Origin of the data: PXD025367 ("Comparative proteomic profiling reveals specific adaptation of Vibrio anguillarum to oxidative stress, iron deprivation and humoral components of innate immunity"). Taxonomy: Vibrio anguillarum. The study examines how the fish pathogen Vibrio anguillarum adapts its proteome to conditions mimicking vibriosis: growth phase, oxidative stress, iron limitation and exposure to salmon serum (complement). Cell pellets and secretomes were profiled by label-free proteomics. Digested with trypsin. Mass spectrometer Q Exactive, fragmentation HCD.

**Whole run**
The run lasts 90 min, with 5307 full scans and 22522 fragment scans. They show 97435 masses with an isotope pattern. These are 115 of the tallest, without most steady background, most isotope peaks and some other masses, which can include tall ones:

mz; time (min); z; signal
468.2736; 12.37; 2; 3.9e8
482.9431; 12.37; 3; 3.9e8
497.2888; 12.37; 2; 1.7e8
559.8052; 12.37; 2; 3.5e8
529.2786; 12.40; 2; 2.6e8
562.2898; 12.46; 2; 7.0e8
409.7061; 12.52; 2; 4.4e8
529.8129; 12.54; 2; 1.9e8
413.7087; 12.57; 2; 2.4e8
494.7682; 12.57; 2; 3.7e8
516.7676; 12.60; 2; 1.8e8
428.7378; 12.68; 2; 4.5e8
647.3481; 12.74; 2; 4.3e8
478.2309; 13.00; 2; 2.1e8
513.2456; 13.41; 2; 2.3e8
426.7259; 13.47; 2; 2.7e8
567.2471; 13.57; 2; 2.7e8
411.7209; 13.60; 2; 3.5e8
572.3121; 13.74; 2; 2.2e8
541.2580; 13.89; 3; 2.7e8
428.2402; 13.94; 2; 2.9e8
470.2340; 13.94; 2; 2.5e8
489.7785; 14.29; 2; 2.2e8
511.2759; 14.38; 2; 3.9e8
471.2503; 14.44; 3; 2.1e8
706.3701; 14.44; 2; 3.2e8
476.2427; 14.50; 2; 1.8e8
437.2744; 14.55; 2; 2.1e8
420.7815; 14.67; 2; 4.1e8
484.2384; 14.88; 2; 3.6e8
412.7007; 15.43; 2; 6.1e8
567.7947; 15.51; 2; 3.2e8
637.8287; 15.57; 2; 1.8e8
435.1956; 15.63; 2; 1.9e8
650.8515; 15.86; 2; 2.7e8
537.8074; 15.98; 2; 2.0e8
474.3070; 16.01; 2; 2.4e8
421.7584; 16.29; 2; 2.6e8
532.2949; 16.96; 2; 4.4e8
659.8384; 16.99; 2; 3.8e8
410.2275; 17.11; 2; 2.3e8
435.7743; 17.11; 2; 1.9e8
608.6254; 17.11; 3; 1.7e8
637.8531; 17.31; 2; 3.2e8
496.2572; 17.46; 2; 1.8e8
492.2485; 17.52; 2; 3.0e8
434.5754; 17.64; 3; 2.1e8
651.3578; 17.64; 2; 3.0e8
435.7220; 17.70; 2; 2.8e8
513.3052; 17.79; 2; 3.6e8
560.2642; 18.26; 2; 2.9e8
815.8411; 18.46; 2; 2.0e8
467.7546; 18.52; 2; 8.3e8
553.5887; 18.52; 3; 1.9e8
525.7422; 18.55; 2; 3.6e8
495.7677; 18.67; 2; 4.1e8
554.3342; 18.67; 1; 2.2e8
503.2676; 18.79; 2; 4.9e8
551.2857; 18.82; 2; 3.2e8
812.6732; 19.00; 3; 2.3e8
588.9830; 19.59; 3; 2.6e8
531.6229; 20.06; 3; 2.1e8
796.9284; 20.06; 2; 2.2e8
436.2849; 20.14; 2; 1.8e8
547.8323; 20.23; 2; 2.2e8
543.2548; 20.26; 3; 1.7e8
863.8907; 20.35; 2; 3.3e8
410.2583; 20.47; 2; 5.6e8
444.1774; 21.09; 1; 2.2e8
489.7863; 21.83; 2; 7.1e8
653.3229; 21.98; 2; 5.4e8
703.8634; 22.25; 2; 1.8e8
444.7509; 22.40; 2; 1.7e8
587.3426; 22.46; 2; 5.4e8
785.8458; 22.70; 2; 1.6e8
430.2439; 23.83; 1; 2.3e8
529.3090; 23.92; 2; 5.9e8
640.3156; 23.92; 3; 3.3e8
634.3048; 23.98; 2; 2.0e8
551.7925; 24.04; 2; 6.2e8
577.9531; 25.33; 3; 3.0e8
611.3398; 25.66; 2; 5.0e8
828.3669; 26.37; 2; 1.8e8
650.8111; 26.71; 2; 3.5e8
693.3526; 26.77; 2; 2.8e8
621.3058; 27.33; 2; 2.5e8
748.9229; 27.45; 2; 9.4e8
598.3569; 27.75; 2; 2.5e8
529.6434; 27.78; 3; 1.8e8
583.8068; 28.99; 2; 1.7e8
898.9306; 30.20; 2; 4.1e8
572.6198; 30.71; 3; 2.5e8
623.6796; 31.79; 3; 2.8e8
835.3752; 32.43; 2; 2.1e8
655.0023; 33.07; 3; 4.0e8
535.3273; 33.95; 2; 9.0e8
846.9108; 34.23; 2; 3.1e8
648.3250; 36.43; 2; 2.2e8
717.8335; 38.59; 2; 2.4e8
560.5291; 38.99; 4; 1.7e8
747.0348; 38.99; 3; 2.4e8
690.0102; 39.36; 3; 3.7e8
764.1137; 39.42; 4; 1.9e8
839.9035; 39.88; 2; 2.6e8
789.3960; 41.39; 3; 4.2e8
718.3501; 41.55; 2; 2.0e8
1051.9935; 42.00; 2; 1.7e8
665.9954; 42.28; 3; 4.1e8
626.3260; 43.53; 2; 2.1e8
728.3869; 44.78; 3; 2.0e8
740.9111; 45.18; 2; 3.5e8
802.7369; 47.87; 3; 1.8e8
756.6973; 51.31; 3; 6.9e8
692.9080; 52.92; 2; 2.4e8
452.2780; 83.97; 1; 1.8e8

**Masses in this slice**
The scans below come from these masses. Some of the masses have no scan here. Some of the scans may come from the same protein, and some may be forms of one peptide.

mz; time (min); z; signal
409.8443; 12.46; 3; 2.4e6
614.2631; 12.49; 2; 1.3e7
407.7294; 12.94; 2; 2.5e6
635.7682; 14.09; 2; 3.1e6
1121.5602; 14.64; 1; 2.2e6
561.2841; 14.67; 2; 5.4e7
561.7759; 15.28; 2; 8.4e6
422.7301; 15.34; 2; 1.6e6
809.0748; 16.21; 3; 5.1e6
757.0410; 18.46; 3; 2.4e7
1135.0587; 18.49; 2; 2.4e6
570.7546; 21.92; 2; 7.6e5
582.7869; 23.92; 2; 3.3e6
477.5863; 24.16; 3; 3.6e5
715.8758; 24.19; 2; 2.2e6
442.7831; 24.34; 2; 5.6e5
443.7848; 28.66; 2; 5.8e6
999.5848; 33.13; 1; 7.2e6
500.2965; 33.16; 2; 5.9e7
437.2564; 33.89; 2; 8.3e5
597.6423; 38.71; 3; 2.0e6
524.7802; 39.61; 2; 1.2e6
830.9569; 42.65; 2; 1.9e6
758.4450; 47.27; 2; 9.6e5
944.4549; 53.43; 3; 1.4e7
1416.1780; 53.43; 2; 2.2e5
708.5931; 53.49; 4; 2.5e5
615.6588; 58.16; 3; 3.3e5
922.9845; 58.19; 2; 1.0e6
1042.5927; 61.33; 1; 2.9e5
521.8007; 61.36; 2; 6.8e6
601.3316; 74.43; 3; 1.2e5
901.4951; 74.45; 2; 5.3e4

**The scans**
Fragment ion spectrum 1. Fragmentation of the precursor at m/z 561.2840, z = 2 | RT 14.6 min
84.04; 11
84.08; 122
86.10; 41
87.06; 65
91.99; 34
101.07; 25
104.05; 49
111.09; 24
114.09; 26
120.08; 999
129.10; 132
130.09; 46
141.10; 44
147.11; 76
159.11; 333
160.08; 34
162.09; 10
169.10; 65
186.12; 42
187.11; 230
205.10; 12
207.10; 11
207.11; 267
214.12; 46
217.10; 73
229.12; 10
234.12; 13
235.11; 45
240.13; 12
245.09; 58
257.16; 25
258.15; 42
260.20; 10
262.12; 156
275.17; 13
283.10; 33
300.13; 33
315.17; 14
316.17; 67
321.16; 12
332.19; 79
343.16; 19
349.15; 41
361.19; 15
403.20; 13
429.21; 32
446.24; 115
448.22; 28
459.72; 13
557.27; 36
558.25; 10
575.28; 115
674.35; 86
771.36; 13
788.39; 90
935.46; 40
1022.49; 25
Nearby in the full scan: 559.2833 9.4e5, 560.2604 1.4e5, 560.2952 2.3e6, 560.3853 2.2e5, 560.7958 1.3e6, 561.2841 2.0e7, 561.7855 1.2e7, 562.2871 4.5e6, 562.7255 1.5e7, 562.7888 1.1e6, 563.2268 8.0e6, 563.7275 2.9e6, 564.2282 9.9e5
Ions assigned: y_1 147.11 | y_2 275.17 | y_3 332.19 | y_4 446.24 | y_5 575.28 | y_6 674.35 | y_7 788.39 | y_8 935.46 | y_9 1022.49 | b_2 187.11 | b_4 448.22 | y_1-H2O 129.10 | y_1-NH3 130.09 | y_2-H2O 257.16 | y_2-NH3 258.15 | y_3-NH3 315.17 | y_4-NH3 429.21 | y_5-H2O 557.27 | y_5-NH3 558.25 | y_7-NH3 771.36 | y_8-NH3++ 459.72 | b_2-H2O 169.10 | b_3-H2O 316.17 | a_2 159.11 | internal NV-CO 186.12 | internal SF-CO 207.11 | internal NV 214.12 | internal SF-H2O 217.10 | internal VE 229.12 | internal FN-CO 234.12 | internal SF 235.11 | internal FN 262.12 | internal NGQ 300.13 | internal NVE 343.16 | internal SFN 349.15 | internal FNV 361.19 | imm. E-H2O 84.04 | imm. K-NH3 84.08 | imm. N 87.06 | imm. Q 101.07 | imm. F 120.08
Possible peptides:
1) VSFNVENGQK [0.99]

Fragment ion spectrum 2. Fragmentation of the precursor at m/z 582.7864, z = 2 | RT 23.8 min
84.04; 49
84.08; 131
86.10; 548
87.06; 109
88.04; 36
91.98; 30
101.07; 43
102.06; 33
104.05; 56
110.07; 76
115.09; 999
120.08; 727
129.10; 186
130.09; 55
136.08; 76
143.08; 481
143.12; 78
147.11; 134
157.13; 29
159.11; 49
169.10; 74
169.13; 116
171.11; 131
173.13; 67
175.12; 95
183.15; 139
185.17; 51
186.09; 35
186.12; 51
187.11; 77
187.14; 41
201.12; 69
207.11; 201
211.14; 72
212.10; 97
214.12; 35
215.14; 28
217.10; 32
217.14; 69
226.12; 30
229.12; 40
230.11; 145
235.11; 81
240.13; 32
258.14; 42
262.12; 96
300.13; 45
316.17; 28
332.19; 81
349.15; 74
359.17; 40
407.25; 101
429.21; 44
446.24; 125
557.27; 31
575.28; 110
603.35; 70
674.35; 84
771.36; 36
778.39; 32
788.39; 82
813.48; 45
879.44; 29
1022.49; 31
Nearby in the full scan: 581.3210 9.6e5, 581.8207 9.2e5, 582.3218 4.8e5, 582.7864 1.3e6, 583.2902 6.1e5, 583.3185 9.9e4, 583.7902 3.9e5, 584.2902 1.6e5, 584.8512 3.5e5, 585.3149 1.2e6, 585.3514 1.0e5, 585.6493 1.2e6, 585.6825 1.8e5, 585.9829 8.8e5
Compared with scan 1, this peptide measures about 43.00 Da heavier. Shared peaks include that scan's y_1, y_3, y_4, y_5, y_6, y_7 and y_9. Moved by the same mass: scan 1's b_2 to 230.11.
Ions assigned: y_1 147.11 | y_3 332.19 | y_4 446.24 | y_5 575.28 | y_6 674.35 | y_7 788.39 | y_9 1022.49 | b_1 143.08 | b_2 230.11 | y_1-H2O 129.10 | y_1-NH3 130.09 | y_2-NH3 258.14 | y_4-NH3 429.21 | y_5-H2O 557.27 | y_7-NH3 771.36 | b_2-H2O 212.10 | b_3-H2O 359.17 | a_1 115.09 | internal GQ 186.09 | internal NV-CO 186.12 | internal VE-CO 201.12 | internal SF-CO 207.11 | internal NV 214.12 | internal SF-H2O 217.10 | internal VE 229.12 | internal SF 235.11 | internal FN 262.12 | internal NGQ 300.13 | internal SFN 349.15 | imm. E-H2O 84.04 | imm. K-NH3 84.08 | imm. N 87.06 | imm. Q 101.07 | imm. E 102.06 | imm. F 120.08
Possible peptides:
1) (carb)-VSFNVENGQK [0.90]

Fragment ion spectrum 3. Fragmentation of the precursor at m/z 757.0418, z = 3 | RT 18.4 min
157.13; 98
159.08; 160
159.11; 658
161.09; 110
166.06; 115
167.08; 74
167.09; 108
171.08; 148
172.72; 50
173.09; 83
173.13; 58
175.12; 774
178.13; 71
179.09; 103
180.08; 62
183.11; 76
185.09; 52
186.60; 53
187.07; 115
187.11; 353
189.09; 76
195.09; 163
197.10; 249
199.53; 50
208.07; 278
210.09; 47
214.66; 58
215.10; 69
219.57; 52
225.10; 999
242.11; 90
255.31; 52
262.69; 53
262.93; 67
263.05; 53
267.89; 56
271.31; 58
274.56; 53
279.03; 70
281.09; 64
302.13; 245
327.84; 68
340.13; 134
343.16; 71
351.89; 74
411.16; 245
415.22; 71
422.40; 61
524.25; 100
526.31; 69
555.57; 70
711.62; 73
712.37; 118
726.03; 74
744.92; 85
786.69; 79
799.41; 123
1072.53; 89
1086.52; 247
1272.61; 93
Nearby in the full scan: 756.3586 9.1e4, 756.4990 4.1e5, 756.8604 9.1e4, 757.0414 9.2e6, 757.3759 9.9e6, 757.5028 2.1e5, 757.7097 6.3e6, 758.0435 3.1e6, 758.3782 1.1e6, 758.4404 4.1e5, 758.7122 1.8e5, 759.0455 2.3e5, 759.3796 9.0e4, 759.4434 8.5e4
Ions assigned: y_1 175.12 | y_4 526.31 | y_6 712.37 | y_7 799.41 | y_10 1086.52 | y_12 1272.61 | b_2 225.10 | b_3 340.13 | b_4 411.16 | b_5 524.25 | a_2 197.10 | internal SVD 302.13 | internal LSVD 415.22
Possible peptides:
1) SHDALTTSALSVDATSGETHLR [0.90]

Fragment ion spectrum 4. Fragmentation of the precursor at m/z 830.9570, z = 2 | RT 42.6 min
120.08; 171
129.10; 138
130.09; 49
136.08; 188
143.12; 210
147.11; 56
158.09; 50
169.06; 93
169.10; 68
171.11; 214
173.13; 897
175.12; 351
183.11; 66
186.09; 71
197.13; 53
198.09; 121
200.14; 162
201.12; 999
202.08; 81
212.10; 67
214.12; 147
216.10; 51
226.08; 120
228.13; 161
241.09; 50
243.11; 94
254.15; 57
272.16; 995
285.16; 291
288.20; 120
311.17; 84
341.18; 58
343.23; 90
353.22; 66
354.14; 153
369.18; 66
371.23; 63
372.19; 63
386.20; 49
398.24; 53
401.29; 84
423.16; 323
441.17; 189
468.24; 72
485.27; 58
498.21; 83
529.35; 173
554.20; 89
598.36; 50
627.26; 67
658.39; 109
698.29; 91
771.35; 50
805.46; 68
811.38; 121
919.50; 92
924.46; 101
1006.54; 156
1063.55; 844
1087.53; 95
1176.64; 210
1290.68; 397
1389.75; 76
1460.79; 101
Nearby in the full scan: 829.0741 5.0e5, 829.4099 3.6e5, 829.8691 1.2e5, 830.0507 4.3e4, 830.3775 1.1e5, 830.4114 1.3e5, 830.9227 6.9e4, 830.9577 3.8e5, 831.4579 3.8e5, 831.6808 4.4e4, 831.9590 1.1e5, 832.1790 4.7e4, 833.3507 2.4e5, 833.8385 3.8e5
Ions assigned: y_1 175.12 | y_2 288.20 | y_3 401.29 | y_4 529.35 | y_5 658.39 | y_6 805.46 | y_7 919.50 | y_8 1006.54 | y_9 1063.55 | y_10 1176.64 | y_11 1290.68 | y_12 1389.75 | y_13 1460.79 | b_2 201.12 | b_3 272.16 | b_4 371.23 | b_5 485.27 | b_6 598.36 | y_1-NH3 158.09 | b_2-H2O 183.11 | b_3-H2O 254.15 | b_4-H2O 353.22 | b_5-NH3 468.24 | a_2 173.13 | a_4 343.23 | internal VA-CO 143.12 | internal VA 171.11 | internal NL-CO 200.14 | internal SN 202.08 | internal VN 214.12 | internal NL 228.13 | internal AVN 285.16 | internal NLGS 372.19 | internal AVNL 398.24 | imm. F 120.08
Possible peptides:
1) TVAVNLGSNFEQLLR [0.99]

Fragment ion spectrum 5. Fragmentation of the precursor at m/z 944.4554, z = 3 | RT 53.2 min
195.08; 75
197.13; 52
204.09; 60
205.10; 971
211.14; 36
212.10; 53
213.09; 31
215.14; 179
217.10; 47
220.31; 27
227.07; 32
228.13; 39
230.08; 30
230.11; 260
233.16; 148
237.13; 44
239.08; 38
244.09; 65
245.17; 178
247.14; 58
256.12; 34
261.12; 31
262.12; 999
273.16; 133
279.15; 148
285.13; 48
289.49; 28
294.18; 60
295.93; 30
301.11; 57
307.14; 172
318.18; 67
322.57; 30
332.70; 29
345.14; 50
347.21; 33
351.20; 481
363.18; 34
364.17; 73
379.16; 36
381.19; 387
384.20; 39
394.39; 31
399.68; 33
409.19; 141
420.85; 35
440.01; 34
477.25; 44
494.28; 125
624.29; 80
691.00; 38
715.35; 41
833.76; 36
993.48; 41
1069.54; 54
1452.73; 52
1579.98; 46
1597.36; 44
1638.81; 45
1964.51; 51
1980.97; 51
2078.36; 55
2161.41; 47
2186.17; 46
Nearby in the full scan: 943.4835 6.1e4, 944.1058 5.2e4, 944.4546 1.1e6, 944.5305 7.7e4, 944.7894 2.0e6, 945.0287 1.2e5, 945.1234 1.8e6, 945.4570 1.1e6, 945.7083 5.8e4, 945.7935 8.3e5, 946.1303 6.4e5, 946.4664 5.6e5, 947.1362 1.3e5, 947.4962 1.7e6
Ions assigned: y_2 294.18 | y_3 351.20 | y_6 624.29 | y_10 1069.54 | y_13 1452.73 | b_2 205.10 | b_3 262.12 | b_4 409.19 | a_4 381.19 | internal LT-H2O 197.13 | internal TQ-H2O 212.10 | internal LT 215.14 | internal DN 230.08 | internal TQ 230.11 | internal VH 237.13 | internal QD 244.09 | internal VF 247.14 | internal HF 285.13 | internal GGAD 301.11 | internal GFL 318.18 | internal TQD 345.14 | internal FVH 384.20
Possible peptides:
1) GFGFLTQDNGGADVFVHFNAIASDGFK [0.90]

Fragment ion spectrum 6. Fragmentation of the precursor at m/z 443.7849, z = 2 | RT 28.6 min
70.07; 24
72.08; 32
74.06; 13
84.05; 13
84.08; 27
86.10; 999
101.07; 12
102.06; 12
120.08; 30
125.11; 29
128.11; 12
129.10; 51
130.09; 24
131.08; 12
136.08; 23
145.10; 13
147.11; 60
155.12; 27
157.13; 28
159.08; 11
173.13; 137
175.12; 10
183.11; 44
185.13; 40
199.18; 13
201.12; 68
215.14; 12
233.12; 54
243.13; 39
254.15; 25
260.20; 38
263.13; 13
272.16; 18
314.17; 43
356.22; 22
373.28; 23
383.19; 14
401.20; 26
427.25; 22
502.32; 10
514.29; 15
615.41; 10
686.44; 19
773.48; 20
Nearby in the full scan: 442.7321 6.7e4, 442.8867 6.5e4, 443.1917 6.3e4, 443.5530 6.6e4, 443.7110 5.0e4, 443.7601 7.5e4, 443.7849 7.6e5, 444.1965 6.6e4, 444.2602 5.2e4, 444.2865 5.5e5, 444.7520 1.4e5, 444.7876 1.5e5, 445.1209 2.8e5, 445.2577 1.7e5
Ions assigned: y_1 147.11 | y_2 260.20 | y_3 373.28 | y_4 502.32 | y_5 615.41 | y_6 686.44 | y_7 773.48 | b_2 201.12 | b_3 272.16 | b_5 514.29 | y_1-H2O 129.10 | y_1-NH3 130.09 | b_2-H2O 183.11 | b_3-H2O 254.15 | a_2 173.13 | internal SA-CO 131.08 | internal AL-CO 157.13 | internal SA 159.08 | internal AL 185.13 | internal LE-CO 215.14 | internal LE 243.13 | internal ALE 314.17 | internal LEL 356.22 | internal SALE 401.20 | internal ALEL 427.25 | imm. E-H2O 84.05 | imm. K-NH3 84.08 | imm. L/I 86.10 | imm. E 102.06
Possible peptides:
1) LSALELIK [0.99]

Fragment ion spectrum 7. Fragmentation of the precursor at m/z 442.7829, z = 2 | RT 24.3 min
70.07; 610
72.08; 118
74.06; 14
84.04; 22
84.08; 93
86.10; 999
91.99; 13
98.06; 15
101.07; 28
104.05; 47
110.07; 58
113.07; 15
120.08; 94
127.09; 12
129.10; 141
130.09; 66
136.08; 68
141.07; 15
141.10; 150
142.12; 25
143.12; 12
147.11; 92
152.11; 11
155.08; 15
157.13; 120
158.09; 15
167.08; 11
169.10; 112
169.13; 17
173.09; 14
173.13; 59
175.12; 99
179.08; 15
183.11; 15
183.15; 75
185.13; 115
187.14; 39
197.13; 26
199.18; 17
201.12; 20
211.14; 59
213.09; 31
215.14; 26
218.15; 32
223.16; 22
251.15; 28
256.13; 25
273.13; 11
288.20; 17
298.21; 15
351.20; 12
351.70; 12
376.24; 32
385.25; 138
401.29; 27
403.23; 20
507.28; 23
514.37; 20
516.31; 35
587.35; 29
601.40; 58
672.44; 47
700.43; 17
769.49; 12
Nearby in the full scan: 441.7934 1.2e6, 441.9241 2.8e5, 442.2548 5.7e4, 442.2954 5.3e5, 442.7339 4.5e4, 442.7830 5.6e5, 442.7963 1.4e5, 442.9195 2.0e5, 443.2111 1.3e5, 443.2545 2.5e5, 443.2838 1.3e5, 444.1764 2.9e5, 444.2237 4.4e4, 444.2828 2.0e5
Ions assigned: y_1 175.12 | y_3 403.23 | y_4 516.31 | y_5 587.35 | y_6 700.43 | b_2 185.13 | b_3 298.21 | y_1-NH3 158.09 | a_2 157.13 | imm. V 72.08 | imm. E-H2O 84.04 | imm. L/I 86.10
Possible peptides:
1) LALALVER [0.65]

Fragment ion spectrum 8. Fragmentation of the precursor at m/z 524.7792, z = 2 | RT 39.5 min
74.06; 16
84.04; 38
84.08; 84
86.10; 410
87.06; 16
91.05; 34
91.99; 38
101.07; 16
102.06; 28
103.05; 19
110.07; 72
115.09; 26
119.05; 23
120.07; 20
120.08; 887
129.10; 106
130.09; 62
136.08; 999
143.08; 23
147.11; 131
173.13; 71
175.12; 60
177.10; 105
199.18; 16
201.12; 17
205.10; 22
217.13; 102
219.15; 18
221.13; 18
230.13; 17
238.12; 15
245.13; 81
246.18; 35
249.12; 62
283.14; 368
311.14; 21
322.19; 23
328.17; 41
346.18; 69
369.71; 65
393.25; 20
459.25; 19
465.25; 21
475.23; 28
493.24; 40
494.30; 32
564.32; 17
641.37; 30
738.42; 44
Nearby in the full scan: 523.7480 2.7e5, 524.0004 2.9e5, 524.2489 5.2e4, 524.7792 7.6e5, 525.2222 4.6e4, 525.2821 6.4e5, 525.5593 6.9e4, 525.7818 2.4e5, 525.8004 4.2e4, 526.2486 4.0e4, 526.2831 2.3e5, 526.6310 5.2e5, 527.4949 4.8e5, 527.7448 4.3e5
Ions assigned: y_1 147.11 | y_2 246.18 | y_3 393.25 | y_4 494.30 | y_5 641.37 | y_6 738.42 | y_6++ 369.71 | b_2 311.14 | y_1-H2O 129.10 | y_1-NH3 130.09 | a_2 283.14 | internal FP-CO 217.13 | internal FT-CO 221.13 | internal FP 245.13 | internal FT 249.12 | internal PFT-H2O 328.17 | internal PFT 346.18 | internal FPFT 493.24 | imm. T 74.06 | imm. K-NH3 84.08 | imm. F 120.08 | imm. Y 136.08
Possible peptides:
1) YFPFTFVK [0.99]

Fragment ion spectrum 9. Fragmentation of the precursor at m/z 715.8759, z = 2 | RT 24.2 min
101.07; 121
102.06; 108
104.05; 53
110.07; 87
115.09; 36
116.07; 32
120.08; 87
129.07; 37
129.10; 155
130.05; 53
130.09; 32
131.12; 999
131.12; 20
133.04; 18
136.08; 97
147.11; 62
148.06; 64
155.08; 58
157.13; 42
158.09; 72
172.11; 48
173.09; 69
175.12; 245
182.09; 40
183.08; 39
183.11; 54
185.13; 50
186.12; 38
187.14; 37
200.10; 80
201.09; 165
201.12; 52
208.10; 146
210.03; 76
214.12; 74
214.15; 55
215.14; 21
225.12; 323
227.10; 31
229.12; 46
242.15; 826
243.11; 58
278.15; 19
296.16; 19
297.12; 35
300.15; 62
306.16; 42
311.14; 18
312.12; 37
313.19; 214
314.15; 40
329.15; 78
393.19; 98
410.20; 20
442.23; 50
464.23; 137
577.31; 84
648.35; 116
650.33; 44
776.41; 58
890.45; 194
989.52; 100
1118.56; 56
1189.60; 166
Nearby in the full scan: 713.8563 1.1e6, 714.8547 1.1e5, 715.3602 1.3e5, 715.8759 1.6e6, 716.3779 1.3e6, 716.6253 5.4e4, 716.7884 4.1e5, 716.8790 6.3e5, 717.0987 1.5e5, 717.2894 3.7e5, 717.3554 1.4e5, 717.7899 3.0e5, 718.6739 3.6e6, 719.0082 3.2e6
Ions assigned: y_1 175.12 | y_2 306.16 | y_3 393.19 | y_4 464.23 | y_5 577.31 | y_6 648.35 | y_7 776.41 | y_8 890.45 | y_9 989.52 | y_10 1118.56 | y_11 1189.60 | b_2 242.15 | b_3 313.19 | b_4 442.23 | y_1-NH3 158.09 | y_12-H2O++ 650.33 | b_2-NH3 225.12 | b_3-NH3 296.16 | a_2 214.15 | internal AL-CO 157.13 | internal QA-CO 172.11 | internal AE-CO 173.09 | internal AE-H2O 183.08 | internal AL 185.13 | internal VN-CO 186.12 | internal QA 200.10 | internal AE 201.09 | internal EV-CO 201.12 | internal VN 214.12 | internal EV 229.12 | internal NQ 243.11 | internal AEV 300.15 | internal QAE-H2O 311.14 | internal NQA 314.15 | internal QAE 329.15 | imm. Q 101.07 | imm. E 102.06 | imm. M 104.05
Possible peptides:
1) LQAEVNQALASMR [0.99]

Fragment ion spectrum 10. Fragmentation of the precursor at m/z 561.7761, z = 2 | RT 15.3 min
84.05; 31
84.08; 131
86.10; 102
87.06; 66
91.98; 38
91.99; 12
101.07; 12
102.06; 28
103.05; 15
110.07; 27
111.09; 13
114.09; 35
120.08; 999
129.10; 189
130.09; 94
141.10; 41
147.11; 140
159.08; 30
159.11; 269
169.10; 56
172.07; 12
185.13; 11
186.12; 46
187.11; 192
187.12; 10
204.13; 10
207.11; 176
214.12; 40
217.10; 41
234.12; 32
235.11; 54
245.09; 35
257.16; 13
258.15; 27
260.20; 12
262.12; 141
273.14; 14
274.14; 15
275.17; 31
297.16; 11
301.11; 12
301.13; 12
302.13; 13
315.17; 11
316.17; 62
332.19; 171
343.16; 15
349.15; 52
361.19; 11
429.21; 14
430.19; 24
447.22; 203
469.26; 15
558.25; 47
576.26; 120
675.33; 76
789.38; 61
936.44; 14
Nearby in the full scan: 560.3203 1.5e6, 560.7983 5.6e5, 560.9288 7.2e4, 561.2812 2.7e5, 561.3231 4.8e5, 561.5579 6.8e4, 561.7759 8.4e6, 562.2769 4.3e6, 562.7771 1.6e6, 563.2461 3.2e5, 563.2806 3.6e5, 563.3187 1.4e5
Against scan 1, this peptide measures about 0.98 Da heavier. Shared peaks include scan 1's b_2, y_1, y_2 and y_3. Shifted by that mass: that scan's y_4 to 447.22, y_5 to 576.26, y_6 to 675.33, y_7 to 789.38, y_8 to 936.44.
Ions assigned: y_1 147.11 | y_2 275.17 | y_3 332.19 | y_4 447.22 | y_5 576.26 | y_6 675.33 | y_7 789.38 | y_8 936.44 | b_2 187.11 | y_1-H2O 129.10 | y_1-NH3 130.09 | y_2-H2O 257.16 | y_2-NH3 258.15 | y_3-NH3 315.17 | y_4-H2O 429.21 | y_4-NH3 430.19 | y_5-H2O 558.25 | b_2-H2O 169.10 | b_3-H2O 316.17 | a_2 159.11 | internal NV-CO 186.12 | internal SF-CO 207.11 | internal NV 214.12 | internal SF-H2O 217.10 | internal FN-CO 234.12 | internal SF 235.11 | internal FN 262.12 | internal N(deam)GQ 301.11 | internal NVE 343.16 | internal SFN 349.15 | internal FNV 361.19 | imm. E-H2O 84.05 | imm. K-NH3 84.08 | imm. N 87.06 | imm. Q 101.07 | imm. E 102.06 | imm. F 120.08
Possible peptides:
1) VSFNVEN(deam)GQK [0.99]

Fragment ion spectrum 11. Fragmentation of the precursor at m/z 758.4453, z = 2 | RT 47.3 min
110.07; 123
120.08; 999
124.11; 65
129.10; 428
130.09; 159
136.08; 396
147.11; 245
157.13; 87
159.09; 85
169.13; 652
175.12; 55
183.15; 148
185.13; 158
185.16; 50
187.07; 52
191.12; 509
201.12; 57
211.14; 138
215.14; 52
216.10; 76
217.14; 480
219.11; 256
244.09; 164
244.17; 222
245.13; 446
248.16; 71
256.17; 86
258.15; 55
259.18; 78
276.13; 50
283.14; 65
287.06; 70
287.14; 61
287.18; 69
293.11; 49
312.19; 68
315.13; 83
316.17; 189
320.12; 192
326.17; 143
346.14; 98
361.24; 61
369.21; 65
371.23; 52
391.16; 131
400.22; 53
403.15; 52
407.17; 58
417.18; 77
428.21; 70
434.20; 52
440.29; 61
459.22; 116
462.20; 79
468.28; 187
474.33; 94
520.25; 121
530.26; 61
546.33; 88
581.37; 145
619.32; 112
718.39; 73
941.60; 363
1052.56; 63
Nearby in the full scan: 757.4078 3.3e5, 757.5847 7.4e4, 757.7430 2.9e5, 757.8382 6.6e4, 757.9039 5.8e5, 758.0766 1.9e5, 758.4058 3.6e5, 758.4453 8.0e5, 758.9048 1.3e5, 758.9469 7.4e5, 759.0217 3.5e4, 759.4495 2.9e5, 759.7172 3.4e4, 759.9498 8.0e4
Ions assigned: y_1 147.11 | y_2 248.16 | y_3 361.24 | y_4 474.33 | y_9 941.60 | b_2 219.11 | b_3 276.13 | b_4 391.16 | b_5 462.20 | y_1-H2O 129.10 | y_1-NH3 130.09 | a_2 191.12 | a_5 434.20 | internal GDA 244.09 | internal TGV 258.15 | internal PLT 312.19 | internal FGD 320.12 | internal PLTG 369.21 | internal LTGV 371.23 | internal PLTGV 468.28 | internal PLTGVI 581.37 | imm. F 120.08
Possible peptides:
1) AFGDALPLTGVILTK [0.99]

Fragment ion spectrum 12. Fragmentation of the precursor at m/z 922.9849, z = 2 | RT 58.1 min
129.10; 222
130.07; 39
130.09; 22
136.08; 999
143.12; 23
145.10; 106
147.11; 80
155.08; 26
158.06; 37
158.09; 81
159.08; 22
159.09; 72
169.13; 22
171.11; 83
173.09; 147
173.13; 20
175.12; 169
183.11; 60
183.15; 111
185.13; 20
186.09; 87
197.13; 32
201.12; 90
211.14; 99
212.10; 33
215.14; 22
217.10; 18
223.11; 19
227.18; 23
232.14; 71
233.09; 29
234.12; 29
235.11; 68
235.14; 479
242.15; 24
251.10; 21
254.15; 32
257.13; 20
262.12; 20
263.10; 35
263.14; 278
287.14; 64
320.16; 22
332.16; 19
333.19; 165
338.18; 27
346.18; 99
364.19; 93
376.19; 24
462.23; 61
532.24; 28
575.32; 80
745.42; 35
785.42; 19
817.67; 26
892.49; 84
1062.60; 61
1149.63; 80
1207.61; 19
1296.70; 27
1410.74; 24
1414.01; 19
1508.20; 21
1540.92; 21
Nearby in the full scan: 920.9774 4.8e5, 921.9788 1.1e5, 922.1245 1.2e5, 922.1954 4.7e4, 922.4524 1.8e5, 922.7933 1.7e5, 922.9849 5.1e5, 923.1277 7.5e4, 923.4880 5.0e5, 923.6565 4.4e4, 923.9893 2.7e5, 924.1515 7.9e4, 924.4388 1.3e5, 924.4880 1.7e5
Ions assigned: y_1 175.12 | y_2 232.14 | y_3 333.19 | y_4 462.23 | y_5 575.32 | y_7 745.42 | y_8 892.49 | y_10 1062.60 | y_11 1149.63 | y_12 1296.70 | y_13 1410.74 | b_2 263.14 | b_3 364.19 | y_1-NH3 158.09 | b_3-H2O 346.18 | b_5-NH3 532.24 | a_2 235.14 | internal GL-CO 143.12 | internal TA-CO 145.10 | internal TA-H2O 155.08 | internal TG 159.08 | internal GL 171.11 | internal TA 173.09 | internal VT-CO 173.13 | internal VT-H2O 183.11 | internal AN 186.09 | internal VT 201.12 | internal FS-H2O 217.10 | internal LL 227.18 | internal NF-CO 234.12 | internal FS 235.11 | internal NF 262.12 | internal TAN 287.14 | imm. Y 136.08
Possible peptides:
1) YVTANFSGLFGLLETGR [0.99]

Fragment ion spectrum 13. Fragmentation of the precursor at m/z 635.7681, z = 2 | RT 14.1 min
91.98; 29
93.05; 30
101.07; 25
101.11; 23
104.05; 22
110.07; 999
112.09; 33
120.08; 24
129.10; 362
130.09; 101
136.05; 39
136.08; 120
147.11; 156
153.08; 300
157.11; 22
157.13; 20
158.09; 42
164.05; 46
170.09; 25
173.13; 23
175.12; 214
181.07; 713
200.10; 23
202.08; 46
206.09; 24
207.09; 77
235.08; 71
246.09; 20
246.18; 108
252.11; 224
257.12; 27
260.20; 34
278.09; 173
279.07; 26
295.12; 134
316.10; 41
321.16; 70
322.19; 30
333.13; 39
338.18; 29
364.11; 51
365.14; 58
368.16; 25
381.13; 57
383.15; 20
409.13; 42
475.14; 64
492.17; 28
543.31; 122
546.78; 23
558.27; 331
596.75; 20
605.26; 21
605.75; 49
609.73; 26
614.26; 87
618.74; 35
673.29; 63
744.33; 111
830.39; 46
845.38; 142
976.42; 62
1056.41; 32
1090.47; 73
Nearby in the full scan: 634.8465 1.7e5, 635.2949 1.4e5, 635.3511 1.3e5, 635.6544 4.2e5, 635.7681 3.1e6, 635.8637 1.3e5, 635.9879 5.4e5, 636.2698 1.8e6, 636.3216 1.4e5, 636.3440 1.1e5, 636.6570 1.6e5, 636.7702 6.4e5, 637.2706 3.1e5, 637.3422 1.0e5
Ions assigned: y_1 175.12 | y_2 338.18 | y_4 558.27 | y_5 673.29 | y_6 744.33 | y_7 845.38 | y_8 976.42 | y_9 1090.47 | b_1 181.07 | b_2 295.12 | y_1-H2O 157.11 | y_1-NH3 158.09 | y_2-NH3 321.16 | b_2-NH3 278.09 | b_3-NH3 409.13 | a_1 153.08 | internal NM 246.09 | imm. M 104.05 | imm. H 110.07 | imm. R-NH3 112.09 | imm. Y 136.08
Possible peptides:
1) (carb)-HNMTADGYYR [0.85]

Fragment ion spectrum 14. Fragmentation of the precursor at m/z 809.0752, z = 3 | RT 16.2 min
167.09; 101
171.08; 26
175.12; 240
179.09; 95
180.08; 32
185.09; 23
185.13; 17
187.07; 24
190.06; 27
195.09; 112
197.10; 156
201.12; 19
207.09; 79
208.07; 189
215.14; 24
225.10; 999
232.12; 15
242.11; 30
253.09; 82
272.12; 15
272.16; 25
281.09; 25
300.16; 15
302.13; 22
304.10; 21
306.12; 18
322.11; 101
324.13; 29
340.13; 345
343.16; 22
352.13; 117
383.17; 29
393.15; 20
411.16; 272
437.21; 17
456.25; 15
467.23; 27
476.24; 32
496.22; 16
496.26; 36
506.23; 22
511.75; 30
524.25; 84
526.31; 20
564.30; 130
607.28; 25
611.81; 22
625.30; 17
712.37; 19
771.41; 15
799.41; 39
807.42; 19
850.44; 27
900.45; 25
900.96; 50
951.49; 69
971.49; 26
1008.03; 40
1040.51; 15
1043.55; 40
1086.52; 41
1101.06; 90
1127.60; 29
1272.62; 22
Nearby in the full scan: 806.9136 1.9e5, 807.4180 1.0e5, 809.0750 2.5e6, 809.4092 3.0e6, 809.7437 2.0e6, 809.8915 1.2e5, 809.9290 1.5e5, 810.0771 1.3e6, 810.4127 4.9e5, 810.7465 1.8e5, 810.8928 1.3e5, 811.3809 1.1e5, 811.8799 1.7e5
Ions assigned: none made
Possible peptides: no confident match

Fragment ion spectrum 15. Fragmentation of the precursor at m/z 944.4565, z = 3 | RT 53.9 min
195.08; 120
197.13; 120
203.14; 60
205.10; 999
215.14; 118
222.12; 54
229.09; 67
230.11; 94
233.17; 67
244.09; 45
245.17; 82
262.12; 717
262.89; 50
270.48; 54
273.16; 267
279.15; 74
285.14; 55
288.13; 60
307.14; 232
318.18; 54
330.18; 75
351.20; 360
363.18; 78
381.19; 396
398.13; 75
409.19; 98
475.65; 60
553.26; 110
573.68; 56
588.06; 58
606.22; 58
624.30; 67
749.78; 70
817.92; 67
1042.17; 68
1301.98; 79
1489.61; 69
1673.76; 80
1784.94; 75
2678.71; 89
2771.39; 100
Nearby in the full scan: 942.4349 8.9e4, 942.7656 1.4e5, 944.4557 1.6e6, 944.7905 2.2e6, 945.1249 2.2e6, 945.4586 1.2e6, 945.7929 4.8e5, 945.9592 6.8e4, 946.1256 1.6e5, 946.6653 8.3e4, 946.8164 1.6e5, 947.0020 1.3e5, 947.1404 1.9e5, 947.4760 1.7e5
The same precursor as scan 5. Shared peaks include that scan's b_2, b_3, b_4, y_3 and y_6.
Ions assigned: y_3 351.20 | y_5 553.26 | y_6 624.30 | b_2 205.10 | b_3 262.12 | b_4 409.19 | a_4 381.19 | internal LT-H2O 197.13 | internal LT 215.14 | internal NGG 229.09 | internal TQ 230.11 | internal QD 244.09 | internal HF 285.14 | internal GFL 318.18
Possible peptides:
1) GFGFLTQDNGGADVFVHFNAIASDGFK [0.60]

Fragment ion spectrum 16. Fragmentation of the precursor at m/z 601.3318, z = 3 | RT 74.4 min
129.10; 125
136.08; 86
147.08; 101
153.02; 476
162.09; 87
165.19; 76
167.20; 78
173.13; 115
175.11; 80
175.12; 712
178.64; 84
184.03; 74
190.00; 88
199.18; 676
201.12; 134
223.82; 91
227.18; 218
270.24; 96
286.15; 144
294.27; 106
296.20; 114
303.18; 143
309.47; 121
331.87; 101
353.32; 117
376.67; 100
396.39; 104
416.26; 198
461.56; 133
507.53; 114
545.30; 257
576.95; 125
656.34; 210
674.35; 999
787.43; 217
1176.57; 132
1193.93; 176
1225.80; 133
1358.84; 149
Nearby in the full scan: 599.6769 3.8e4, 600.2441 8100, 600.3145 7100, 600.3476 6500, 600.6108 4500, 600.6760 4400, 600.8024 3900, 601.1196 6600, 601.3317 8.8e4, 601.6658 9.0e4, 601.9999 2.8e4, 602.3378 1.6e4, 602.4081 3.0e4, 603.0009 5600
Ions assigned: y_1 175.12 | y_2 303.18 | y_3 416.26 | y_4 545.30 | y_5 674.35 | y_6 787.43 | b_2 227.18 | y_2-NH3 286.15 | y_5-H2O 656.34 | a_2 199.18 | internal LS-CO 173.13 | internal LS 201.12
Possible peptides:
1) ILGM(ox)GDVLSLIEELQR [0.90]

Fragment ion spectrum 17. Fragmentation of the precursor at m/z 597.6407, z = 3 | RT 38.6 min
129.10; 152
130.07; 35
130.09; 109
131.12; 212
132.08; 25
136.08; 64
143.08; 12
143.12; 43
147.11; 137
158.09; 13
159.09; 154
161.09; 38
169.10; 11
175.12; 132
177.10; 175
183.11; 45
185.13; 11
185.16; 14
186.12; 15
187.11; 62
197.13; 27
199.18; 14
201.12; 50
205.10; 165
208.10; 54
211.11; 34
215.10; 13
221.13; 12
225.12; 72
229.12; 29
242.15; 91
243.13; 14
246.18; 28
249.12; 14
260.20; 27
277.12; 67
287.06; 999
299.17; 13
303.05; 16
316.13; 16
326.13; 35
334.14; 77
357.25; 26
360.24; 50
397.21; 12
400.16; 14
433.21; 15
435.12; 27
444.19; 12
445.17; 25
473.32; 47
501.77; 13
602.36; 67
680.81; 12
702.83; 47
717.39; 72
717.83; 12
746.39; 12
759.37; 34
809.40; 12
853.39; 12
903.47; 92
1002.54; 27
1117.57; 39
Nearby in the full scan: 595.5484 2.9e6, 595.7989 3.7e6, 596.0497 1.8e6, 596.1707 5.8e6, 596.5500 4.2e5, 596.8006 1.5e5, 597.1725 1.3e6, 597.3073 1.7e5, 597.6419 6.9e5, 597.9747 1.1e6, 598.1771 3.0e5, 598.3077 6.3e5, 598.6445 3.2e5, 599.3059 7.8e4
Ions assigned: y_1 175.12 | y_3 360.24 | y_4 473.32 | y_5 602.36 | y_6 717.39 | y_7 903.47 | y_8 1002.54 | y_8++ 501.77 | y_9 1117.57 | b_2 242.15 | b_3 299.17 | y_1-NH3 158.09 | b_2-NH3 225.12 | internal GFE-H2O 316.13 | internal GFE 334.14 | internal GFEV 433.21 | imm. W 159.09
Possible peptides:
1) LQGFEVDVWDEIGKR [0.99]

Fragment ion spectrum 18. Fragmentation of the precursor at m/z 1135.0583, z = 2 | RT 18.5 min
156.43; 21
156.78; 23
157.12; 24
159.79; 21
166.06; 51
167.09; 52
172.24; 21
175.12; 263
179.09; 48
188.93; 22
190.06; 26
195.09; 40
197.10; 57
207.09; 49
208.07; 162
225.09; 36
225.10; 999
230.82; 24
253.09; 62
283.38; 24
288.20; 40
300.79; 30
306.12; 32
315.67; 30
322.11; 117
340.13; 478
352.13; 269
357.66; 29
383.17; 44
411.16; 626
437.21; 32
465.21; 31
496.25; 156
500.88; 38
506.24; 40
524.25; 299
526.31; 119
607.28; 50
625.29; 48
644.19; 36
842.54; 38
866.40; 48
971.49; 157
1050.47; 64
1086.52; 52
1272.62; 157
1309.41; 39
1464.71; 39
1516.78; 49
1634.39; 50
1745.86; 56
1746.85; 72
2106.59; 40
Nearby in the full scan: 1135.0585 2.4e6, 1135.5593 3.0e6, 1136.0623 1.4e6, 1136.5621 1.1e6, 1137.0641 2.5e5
The same neutral mass as scan 3, at another charge and at about the same time. Recurring here: that scan's b_2, b_3, b_4, b_5, y_1, y_4, y_10 and y_12.
Ions assigned: y_1 175.12 | y_2 288.20 | y_4 526.31 | y_9 971.49 | y_10 1086.52 | y_12 1272.62 | y_17 1745.86 | b_2 225.10 | b_3 340.13 | b_4 411.16 | b_5 524.25 | b_6 625.29 | b_2-H2O 207.09 | b_3-H2O 322.11 | b_5-H2O 506.24 | b_6-H2O 607.28 | b_9-H2O 866.40 | a_2 197.10 | a_4 383.17 | a_5 496.25 | internal HD 253.09 | internal HDAL 437.21 | y_17 M+1 1746.85
Possible peptides:
1) SHDALTTSALSVDATSGETHLR [0.99]

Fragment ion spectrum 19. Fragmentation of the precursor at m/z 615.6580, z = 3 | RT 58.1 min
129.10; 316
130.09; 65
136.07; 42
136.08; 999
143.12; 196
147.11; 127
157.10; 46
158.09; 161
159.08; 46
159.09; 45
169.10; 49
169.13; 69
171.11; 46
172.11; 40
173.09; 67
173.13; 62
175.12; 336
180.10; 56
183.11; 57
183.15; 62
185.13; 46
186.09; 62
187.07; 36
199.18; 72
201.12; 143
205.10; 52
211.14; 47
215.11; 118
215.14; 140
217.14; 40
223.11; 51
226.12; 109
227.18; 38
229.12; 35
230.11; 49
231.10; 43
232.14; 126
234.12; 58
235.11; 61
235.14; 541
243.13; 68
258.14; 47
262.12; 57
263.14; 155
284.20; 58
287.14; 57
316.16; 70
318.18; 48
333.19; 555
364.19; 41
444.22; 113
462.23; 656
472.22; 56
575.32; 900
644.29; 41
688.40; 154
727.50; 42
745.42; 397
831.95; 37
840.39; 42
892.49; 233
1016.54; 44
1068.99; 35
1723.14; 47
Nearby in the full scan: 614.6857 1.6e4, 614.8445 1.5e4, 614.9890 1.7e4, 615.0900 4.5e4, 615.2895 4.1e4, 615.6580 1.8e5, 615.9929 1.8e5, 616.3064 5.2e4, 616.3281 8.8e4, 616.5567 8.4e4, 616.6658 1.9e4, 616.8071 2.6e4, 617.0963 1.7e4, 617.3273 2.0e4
Same neutral mass as scan 12, at another charge and at about the same time. Shared peaks include scan 12's b_3, y_1, y_2, y_3, y_4, y_5, y_7 and y_8.
Ions assigned: y_1 175.12 | y_2 232.14 | y_3 333.19 | y_4 462.23 | y_5 575.32 | y_6 688.40 | y_7 745.42 | y_8 892.49 | b_2 263.14 | b_3 364.19 | b_8 840.39 | y_1-NH3 158.09 | y_2-NH3 215.11 | y_3-NH3 316.16 | y_4-H2O 444.22 | y_4-NH3++ 223.11 | a_2 235.14 | internal GL-CO 143.12 | internal TG 159.08 | internal GL 171.11 | internal TA 173.09 | internal VT-CO 173.13 | internal VT-H2O 183.11 | internal AN 186.09 | internal LL-CO 199.18 | internal VT 201.12 | internal FG 205.10 | internal LE-CO 215.14 | internal LL 227.18 | internal ET 231.10 | internal NF-CO 234.12 | internal FS 235.11 | internal LE 243.13 | internal SGL 258.14 | internal NF 262.12 | internal GLL 284.20 | internal TAN 287.14 | internal GLF 318.18 | imm. Y 136.08
Possible peptides:
1) YVTANFSGLFGLLETGR [0.99]

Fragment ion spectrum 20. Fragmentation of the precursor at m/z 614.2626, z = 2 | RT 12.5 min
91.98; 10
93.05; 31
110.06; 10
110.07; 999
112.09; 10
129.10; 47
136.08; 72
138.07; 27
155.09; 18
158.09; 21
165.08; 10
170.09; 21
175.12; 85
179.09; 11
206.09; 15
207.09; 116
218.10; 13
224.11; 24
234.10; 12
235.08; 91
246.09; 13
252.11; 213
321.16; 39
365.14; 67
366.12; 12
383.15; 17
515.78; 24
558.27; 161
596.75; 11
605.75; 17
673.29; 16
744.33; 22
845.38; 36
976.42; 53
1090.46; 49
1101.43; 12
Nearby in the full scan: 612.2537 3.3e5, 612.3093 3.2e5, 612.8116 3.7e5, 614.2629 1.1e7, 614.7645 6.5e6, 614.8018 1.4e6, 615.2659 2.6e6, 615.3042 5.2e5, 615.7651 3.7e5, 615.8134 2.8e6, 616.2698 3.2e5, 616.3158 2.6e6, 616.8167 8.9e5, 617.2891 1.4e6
Against scan 13, the neutral mass is about 43.01 Da lighter. The peaks in common include that scan's y_1, y_4, y_5, y_6, y_7, y_8 and y_9. Moved by the same mass: that scan's b_2 to 252.11.
Ions assigned: y_1 175.12 | y_4 558.27 | y_5 673.29 | y_6 744.33 | y_7 845.38 | y_8 976.42 | y_9 1090.46 | b_2 252.11 | b_3 383.15 | y_1-NH3 158.09 | y_2-NH3 321.16 | b_2-H2O 234.10 | b_2-NH3 235.08 | b_3-H2O 365.14 | b_3-NH3 366.12 | a_2 224.11 | prec-NH3++ 605.75 | internal NM-CO 218.10 | internal NM 246.09 | imm. H 110.07 | imm. R-NH3 112.09 | imm. Y 136.08
Possible peptides:
1) HNMTADGYYR [0.90]

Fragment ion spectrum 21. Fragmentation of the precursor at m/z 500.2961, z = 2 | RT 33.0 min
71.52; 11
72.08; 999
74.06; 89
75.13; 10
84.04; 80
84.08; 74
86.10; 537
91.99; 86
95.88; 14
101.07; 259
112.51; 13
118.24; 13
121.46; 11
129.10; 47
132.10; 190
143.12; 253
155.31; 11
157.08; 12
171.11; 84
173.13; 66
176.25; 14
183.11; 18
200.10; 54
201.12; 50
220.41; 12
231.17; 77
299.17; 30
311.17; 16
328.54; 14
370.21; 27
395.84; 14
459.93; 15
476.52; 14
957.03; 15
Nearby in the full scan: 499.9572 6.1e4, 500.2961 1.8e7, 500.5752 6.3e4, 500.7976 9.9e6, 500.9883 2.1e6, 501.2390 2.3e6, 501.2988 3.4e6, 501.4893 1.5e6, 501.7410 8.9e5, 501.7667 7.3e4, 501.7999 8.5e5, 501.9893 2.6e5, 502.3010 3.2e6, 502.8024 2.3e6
Ions assigned: y_1 132.10 | y_2 231.17 | b_2 171.11 | b_3 299.17 | b_4 370.21 | a_2 143.12 | internal VT-CO 173.13 | internal VT-H2O 183.11 | internal QA 200.10 | internal VT 201.12 | imm. V 72.08 | imm. T 74.06 | imm. Q-NH3 84.04 | imm. L/I 86.10 | imm. Q 101.07
Possible peptides:
1) GLQAAQVTVL [0.99]

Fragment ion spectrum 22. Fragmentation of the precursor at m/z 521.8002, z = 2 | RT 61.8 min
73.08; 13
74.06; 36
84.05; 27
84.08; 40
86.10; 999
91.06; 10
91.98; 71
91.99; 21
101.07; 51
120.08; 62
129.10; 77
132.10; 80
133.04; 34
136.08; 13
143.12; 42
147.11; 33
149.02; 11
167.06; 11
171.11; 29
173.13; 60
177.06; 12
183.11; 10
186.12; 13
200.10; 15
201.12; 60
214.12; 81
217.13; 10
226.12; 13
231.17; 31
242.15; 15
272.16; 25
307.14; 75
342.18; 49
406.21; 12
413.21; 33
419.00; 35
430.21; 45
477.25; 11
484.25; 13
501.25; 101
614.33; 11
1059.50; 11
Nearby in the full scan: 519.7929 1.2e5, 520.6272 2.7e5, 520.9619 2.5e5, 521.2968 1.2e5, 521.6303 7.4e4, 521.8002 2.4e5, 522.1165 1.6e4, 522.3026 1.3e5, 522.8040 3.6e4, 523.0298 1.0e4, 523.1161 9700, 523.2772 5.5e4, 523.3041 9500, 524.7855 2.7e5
Relative to scan 21, this peptide measures about 43.01 Da heavier. Shared peaks include that scan's y_1 and y_2. Shifted by that mass: that scan's b_2 to 214.12, b_3 to 342.18, b_4 to 413.21.
Ions assigned: y_1 132.10 | y_2 231.17 | b_2 214.12 | b_3 342.18 | b_4 413.21 | b_5 484.25 | a_2 186.12 | internal VT-CO 173.13 | internal VT-H2O 183.11 | internal QA 200.10 | internal VT 201.12 | internal LQ 242.15 | imm. T 74.06 | imm. Q-NH3 84.05 | imm. L/I 86.10 | imm. Q 101.07
Possible peptides:
1) (carb)-GLQAAQVTVL [0.75]

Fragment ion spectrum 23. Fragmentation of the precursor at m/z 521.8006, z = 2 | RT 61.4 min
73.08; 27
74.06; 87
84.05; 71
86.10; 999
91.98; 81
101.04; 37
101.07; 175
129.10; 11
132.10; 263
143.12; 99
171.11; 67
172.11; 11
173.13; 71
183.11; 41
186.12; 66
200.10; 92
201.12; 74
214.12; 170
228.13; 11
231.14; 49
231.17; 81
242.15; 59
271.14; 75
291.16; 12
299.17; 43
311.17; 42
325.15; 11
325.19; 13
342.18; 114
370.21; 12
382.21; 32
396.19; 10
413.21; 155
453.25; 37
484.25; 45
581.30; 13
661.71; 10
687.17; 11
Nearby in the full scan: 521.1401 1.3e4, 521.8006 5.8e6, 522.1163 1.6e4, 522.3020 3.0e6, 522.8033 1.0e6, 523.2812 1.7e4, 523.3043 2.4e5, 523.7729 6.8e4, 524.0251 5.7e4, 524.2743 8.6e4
Against scan 21, this peptide measures about 43.01 Da heavier. Recurring here: that scan's y_1 and y_2. Moved by the same mass: that scan's b_2 to 214.12, b_3 to 342.18, b_4 to 413.21.
Ions assigned: y_1 132.10 | y_2 231.17 | b_1 101.04 | b_2 214.12 | b_3 342.18 | b_4 413.21 | b_5 484.25 | b_3-NH3 325.15 | b_4-NH3 396.19 | a_2 186.12 | internal QA-CO 172.11 | internal VT-CO 173.13 | internal VT-H2O 183.11 | internal QA 200.10 | internal VT 201.12 | internal QV 228.13 | internal LQ 242.15 | internal QAA 271.14 | internal AQV 299.17 | internal AAQV 370.21 | imm. T 74.06 | imm. Q-NH3 84.05 | imm. L/I 86.10 | imm. Q 101.07
Possible peptides:
1) (carb)-GLQAAQVTVL [0.90]

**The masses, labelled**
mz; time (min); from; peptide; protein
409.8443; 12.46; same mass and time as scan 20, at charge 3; HNMTADGYYR; rpmF
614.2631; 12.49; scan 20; HNMTADGYYR; rpmF
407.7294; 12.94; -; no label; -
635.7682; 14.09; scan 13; (carb)-HNMTADGYYR; rpmF
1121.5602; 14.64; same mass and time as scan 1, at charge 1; VSFNVENGQK; Cold-shock protein (A0A191W6U2)
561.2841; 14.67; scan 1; VSFNVENGQK; Cold-shock protein (A0A191W6U2)
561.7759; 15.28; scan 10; VSFNVEN(deam)GQK; Cold-shock protein (A0A191W6U2)
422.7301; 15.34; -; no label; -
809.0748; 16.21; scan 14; no label; -
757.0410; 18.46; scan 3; SHDALTTSALSVDATSGETHLR; rpmF
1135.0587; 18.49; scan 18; SHDALTTSALSVDATSGETHLR; rpmF
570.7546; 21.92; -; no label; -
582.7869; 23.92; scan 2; (carb)-VSFNVENGQK; Cold-shock protein (A0A191W6U2)
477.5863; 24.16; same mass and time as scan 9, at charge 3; LQAEVNQALASMR; Amino acid ABC transporter substrate-binding protein (A0AAW4ANM2)
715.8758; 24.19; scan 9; LQAEVNQALASMR; Amino acid ABC transporter substrate-binding protein (A0AAW4ANM2)
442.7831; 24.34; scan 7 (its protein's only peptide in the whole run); LALALVER (uncertain); Molybdate ABC transporter substrate-binding protein (A0AAW4BHA5), if the peptide is right (rests on one peptide)
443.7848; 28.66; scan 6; LSALELIK; Amino acid ABC transporter substrate-binding protein (A0AAW4ANM2)
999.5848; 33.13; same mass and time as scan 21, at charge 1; GLQAAQVTVL; Cold-shock protein (A0A191W6U2)
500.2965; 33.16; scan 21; GLQAAQVTVL; Cold-shock protein (A0A191W6U2)
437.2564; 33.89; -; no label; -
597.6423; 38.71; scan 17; LQGFEVDVWDEIGKR; Amino acid ABC transporter substrate-binding protein (A0AAW4ANM2)
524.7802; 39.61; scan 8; YFPFTFVK; Amino acid ABC transporter substrate-binding protein (A0AAW4ANM2)
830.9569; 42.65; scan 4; TVAVNLGSNFEQLLR; Amino acid ABC transporter substrate-binding protein (A0AAW4ANM2)
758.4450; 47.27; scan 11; AFGDALPLTGVILTK; ffh
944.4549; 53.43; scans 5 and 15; GFGFLTQDNGGADVFVHFNAIASDGFK; Cold-shock protein (A0A191W6U2)
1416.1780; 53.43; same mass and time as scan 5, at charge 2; GFGFLTQDNGGADVFVHFNAIASDGFK; Cold-shock protein (A0A191W6U2)
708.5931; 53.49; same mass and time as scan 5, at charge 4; GFGFLTQDNGGADVFVHFNAIASDGFK; Cold-shock protein (A0A191W6U2)
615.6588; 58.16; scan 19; YVTANFSGLFGLLETGR; Amino acid ABC transporter substrate-binding protein (A0AAW4ANM2)
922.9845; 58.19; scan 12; YVTANFSGLFGLLETGR; Amino acid ABC transporter substrate-binding protein (A0AAW4ANM2)
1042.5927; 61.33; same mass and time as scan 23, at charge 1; (carb)-GLQAAQVTVL; Cold-shock protein (A0A191W6U2)
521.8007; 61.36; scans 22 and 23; (carb)-GLQAAQVTVL; Cold-shock protein (A0A191W6U2)
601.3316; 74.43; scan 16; ILGM(ox)GDVLSLIEELQR; ffh
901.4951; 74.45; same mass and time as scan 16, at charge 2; ILGM(ox)GDVLSLIEELQR; ffh

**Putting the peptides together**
- Scans 1, 2, 5, 10, 21 and 23: 3 peptides of Cold-shock protein (DYL72_06175, A0A191W6U2). These scans cover residues 17-43 and 51-70 of its 70 residues. Scans 15 and 22 may belong here too.
- Scans 3, 13, 18 and 20: 2 peptides of Large ribosomal subunit protein bL32 (rpmF, A0A191W535). These scans cover residues 18-49 of its 56 residues.
- Scans 4, 6, 8, 9, 12, 17 and 19: 6 peptides of Amino acid ABC transporter substrate-binding protein (EAY07_10195, A0AAW4ANM2). These scans cover residues 33-40, 44-58, 65-81, 131-145, 179-186 and 217-229 of its 249 residues.
- Scans 11 and 16: 2 peptides of Signal recognition particle protein (ffh, A0AAW4AU41). These scans cover residues 235-249 and 294-309 of its 460 residues.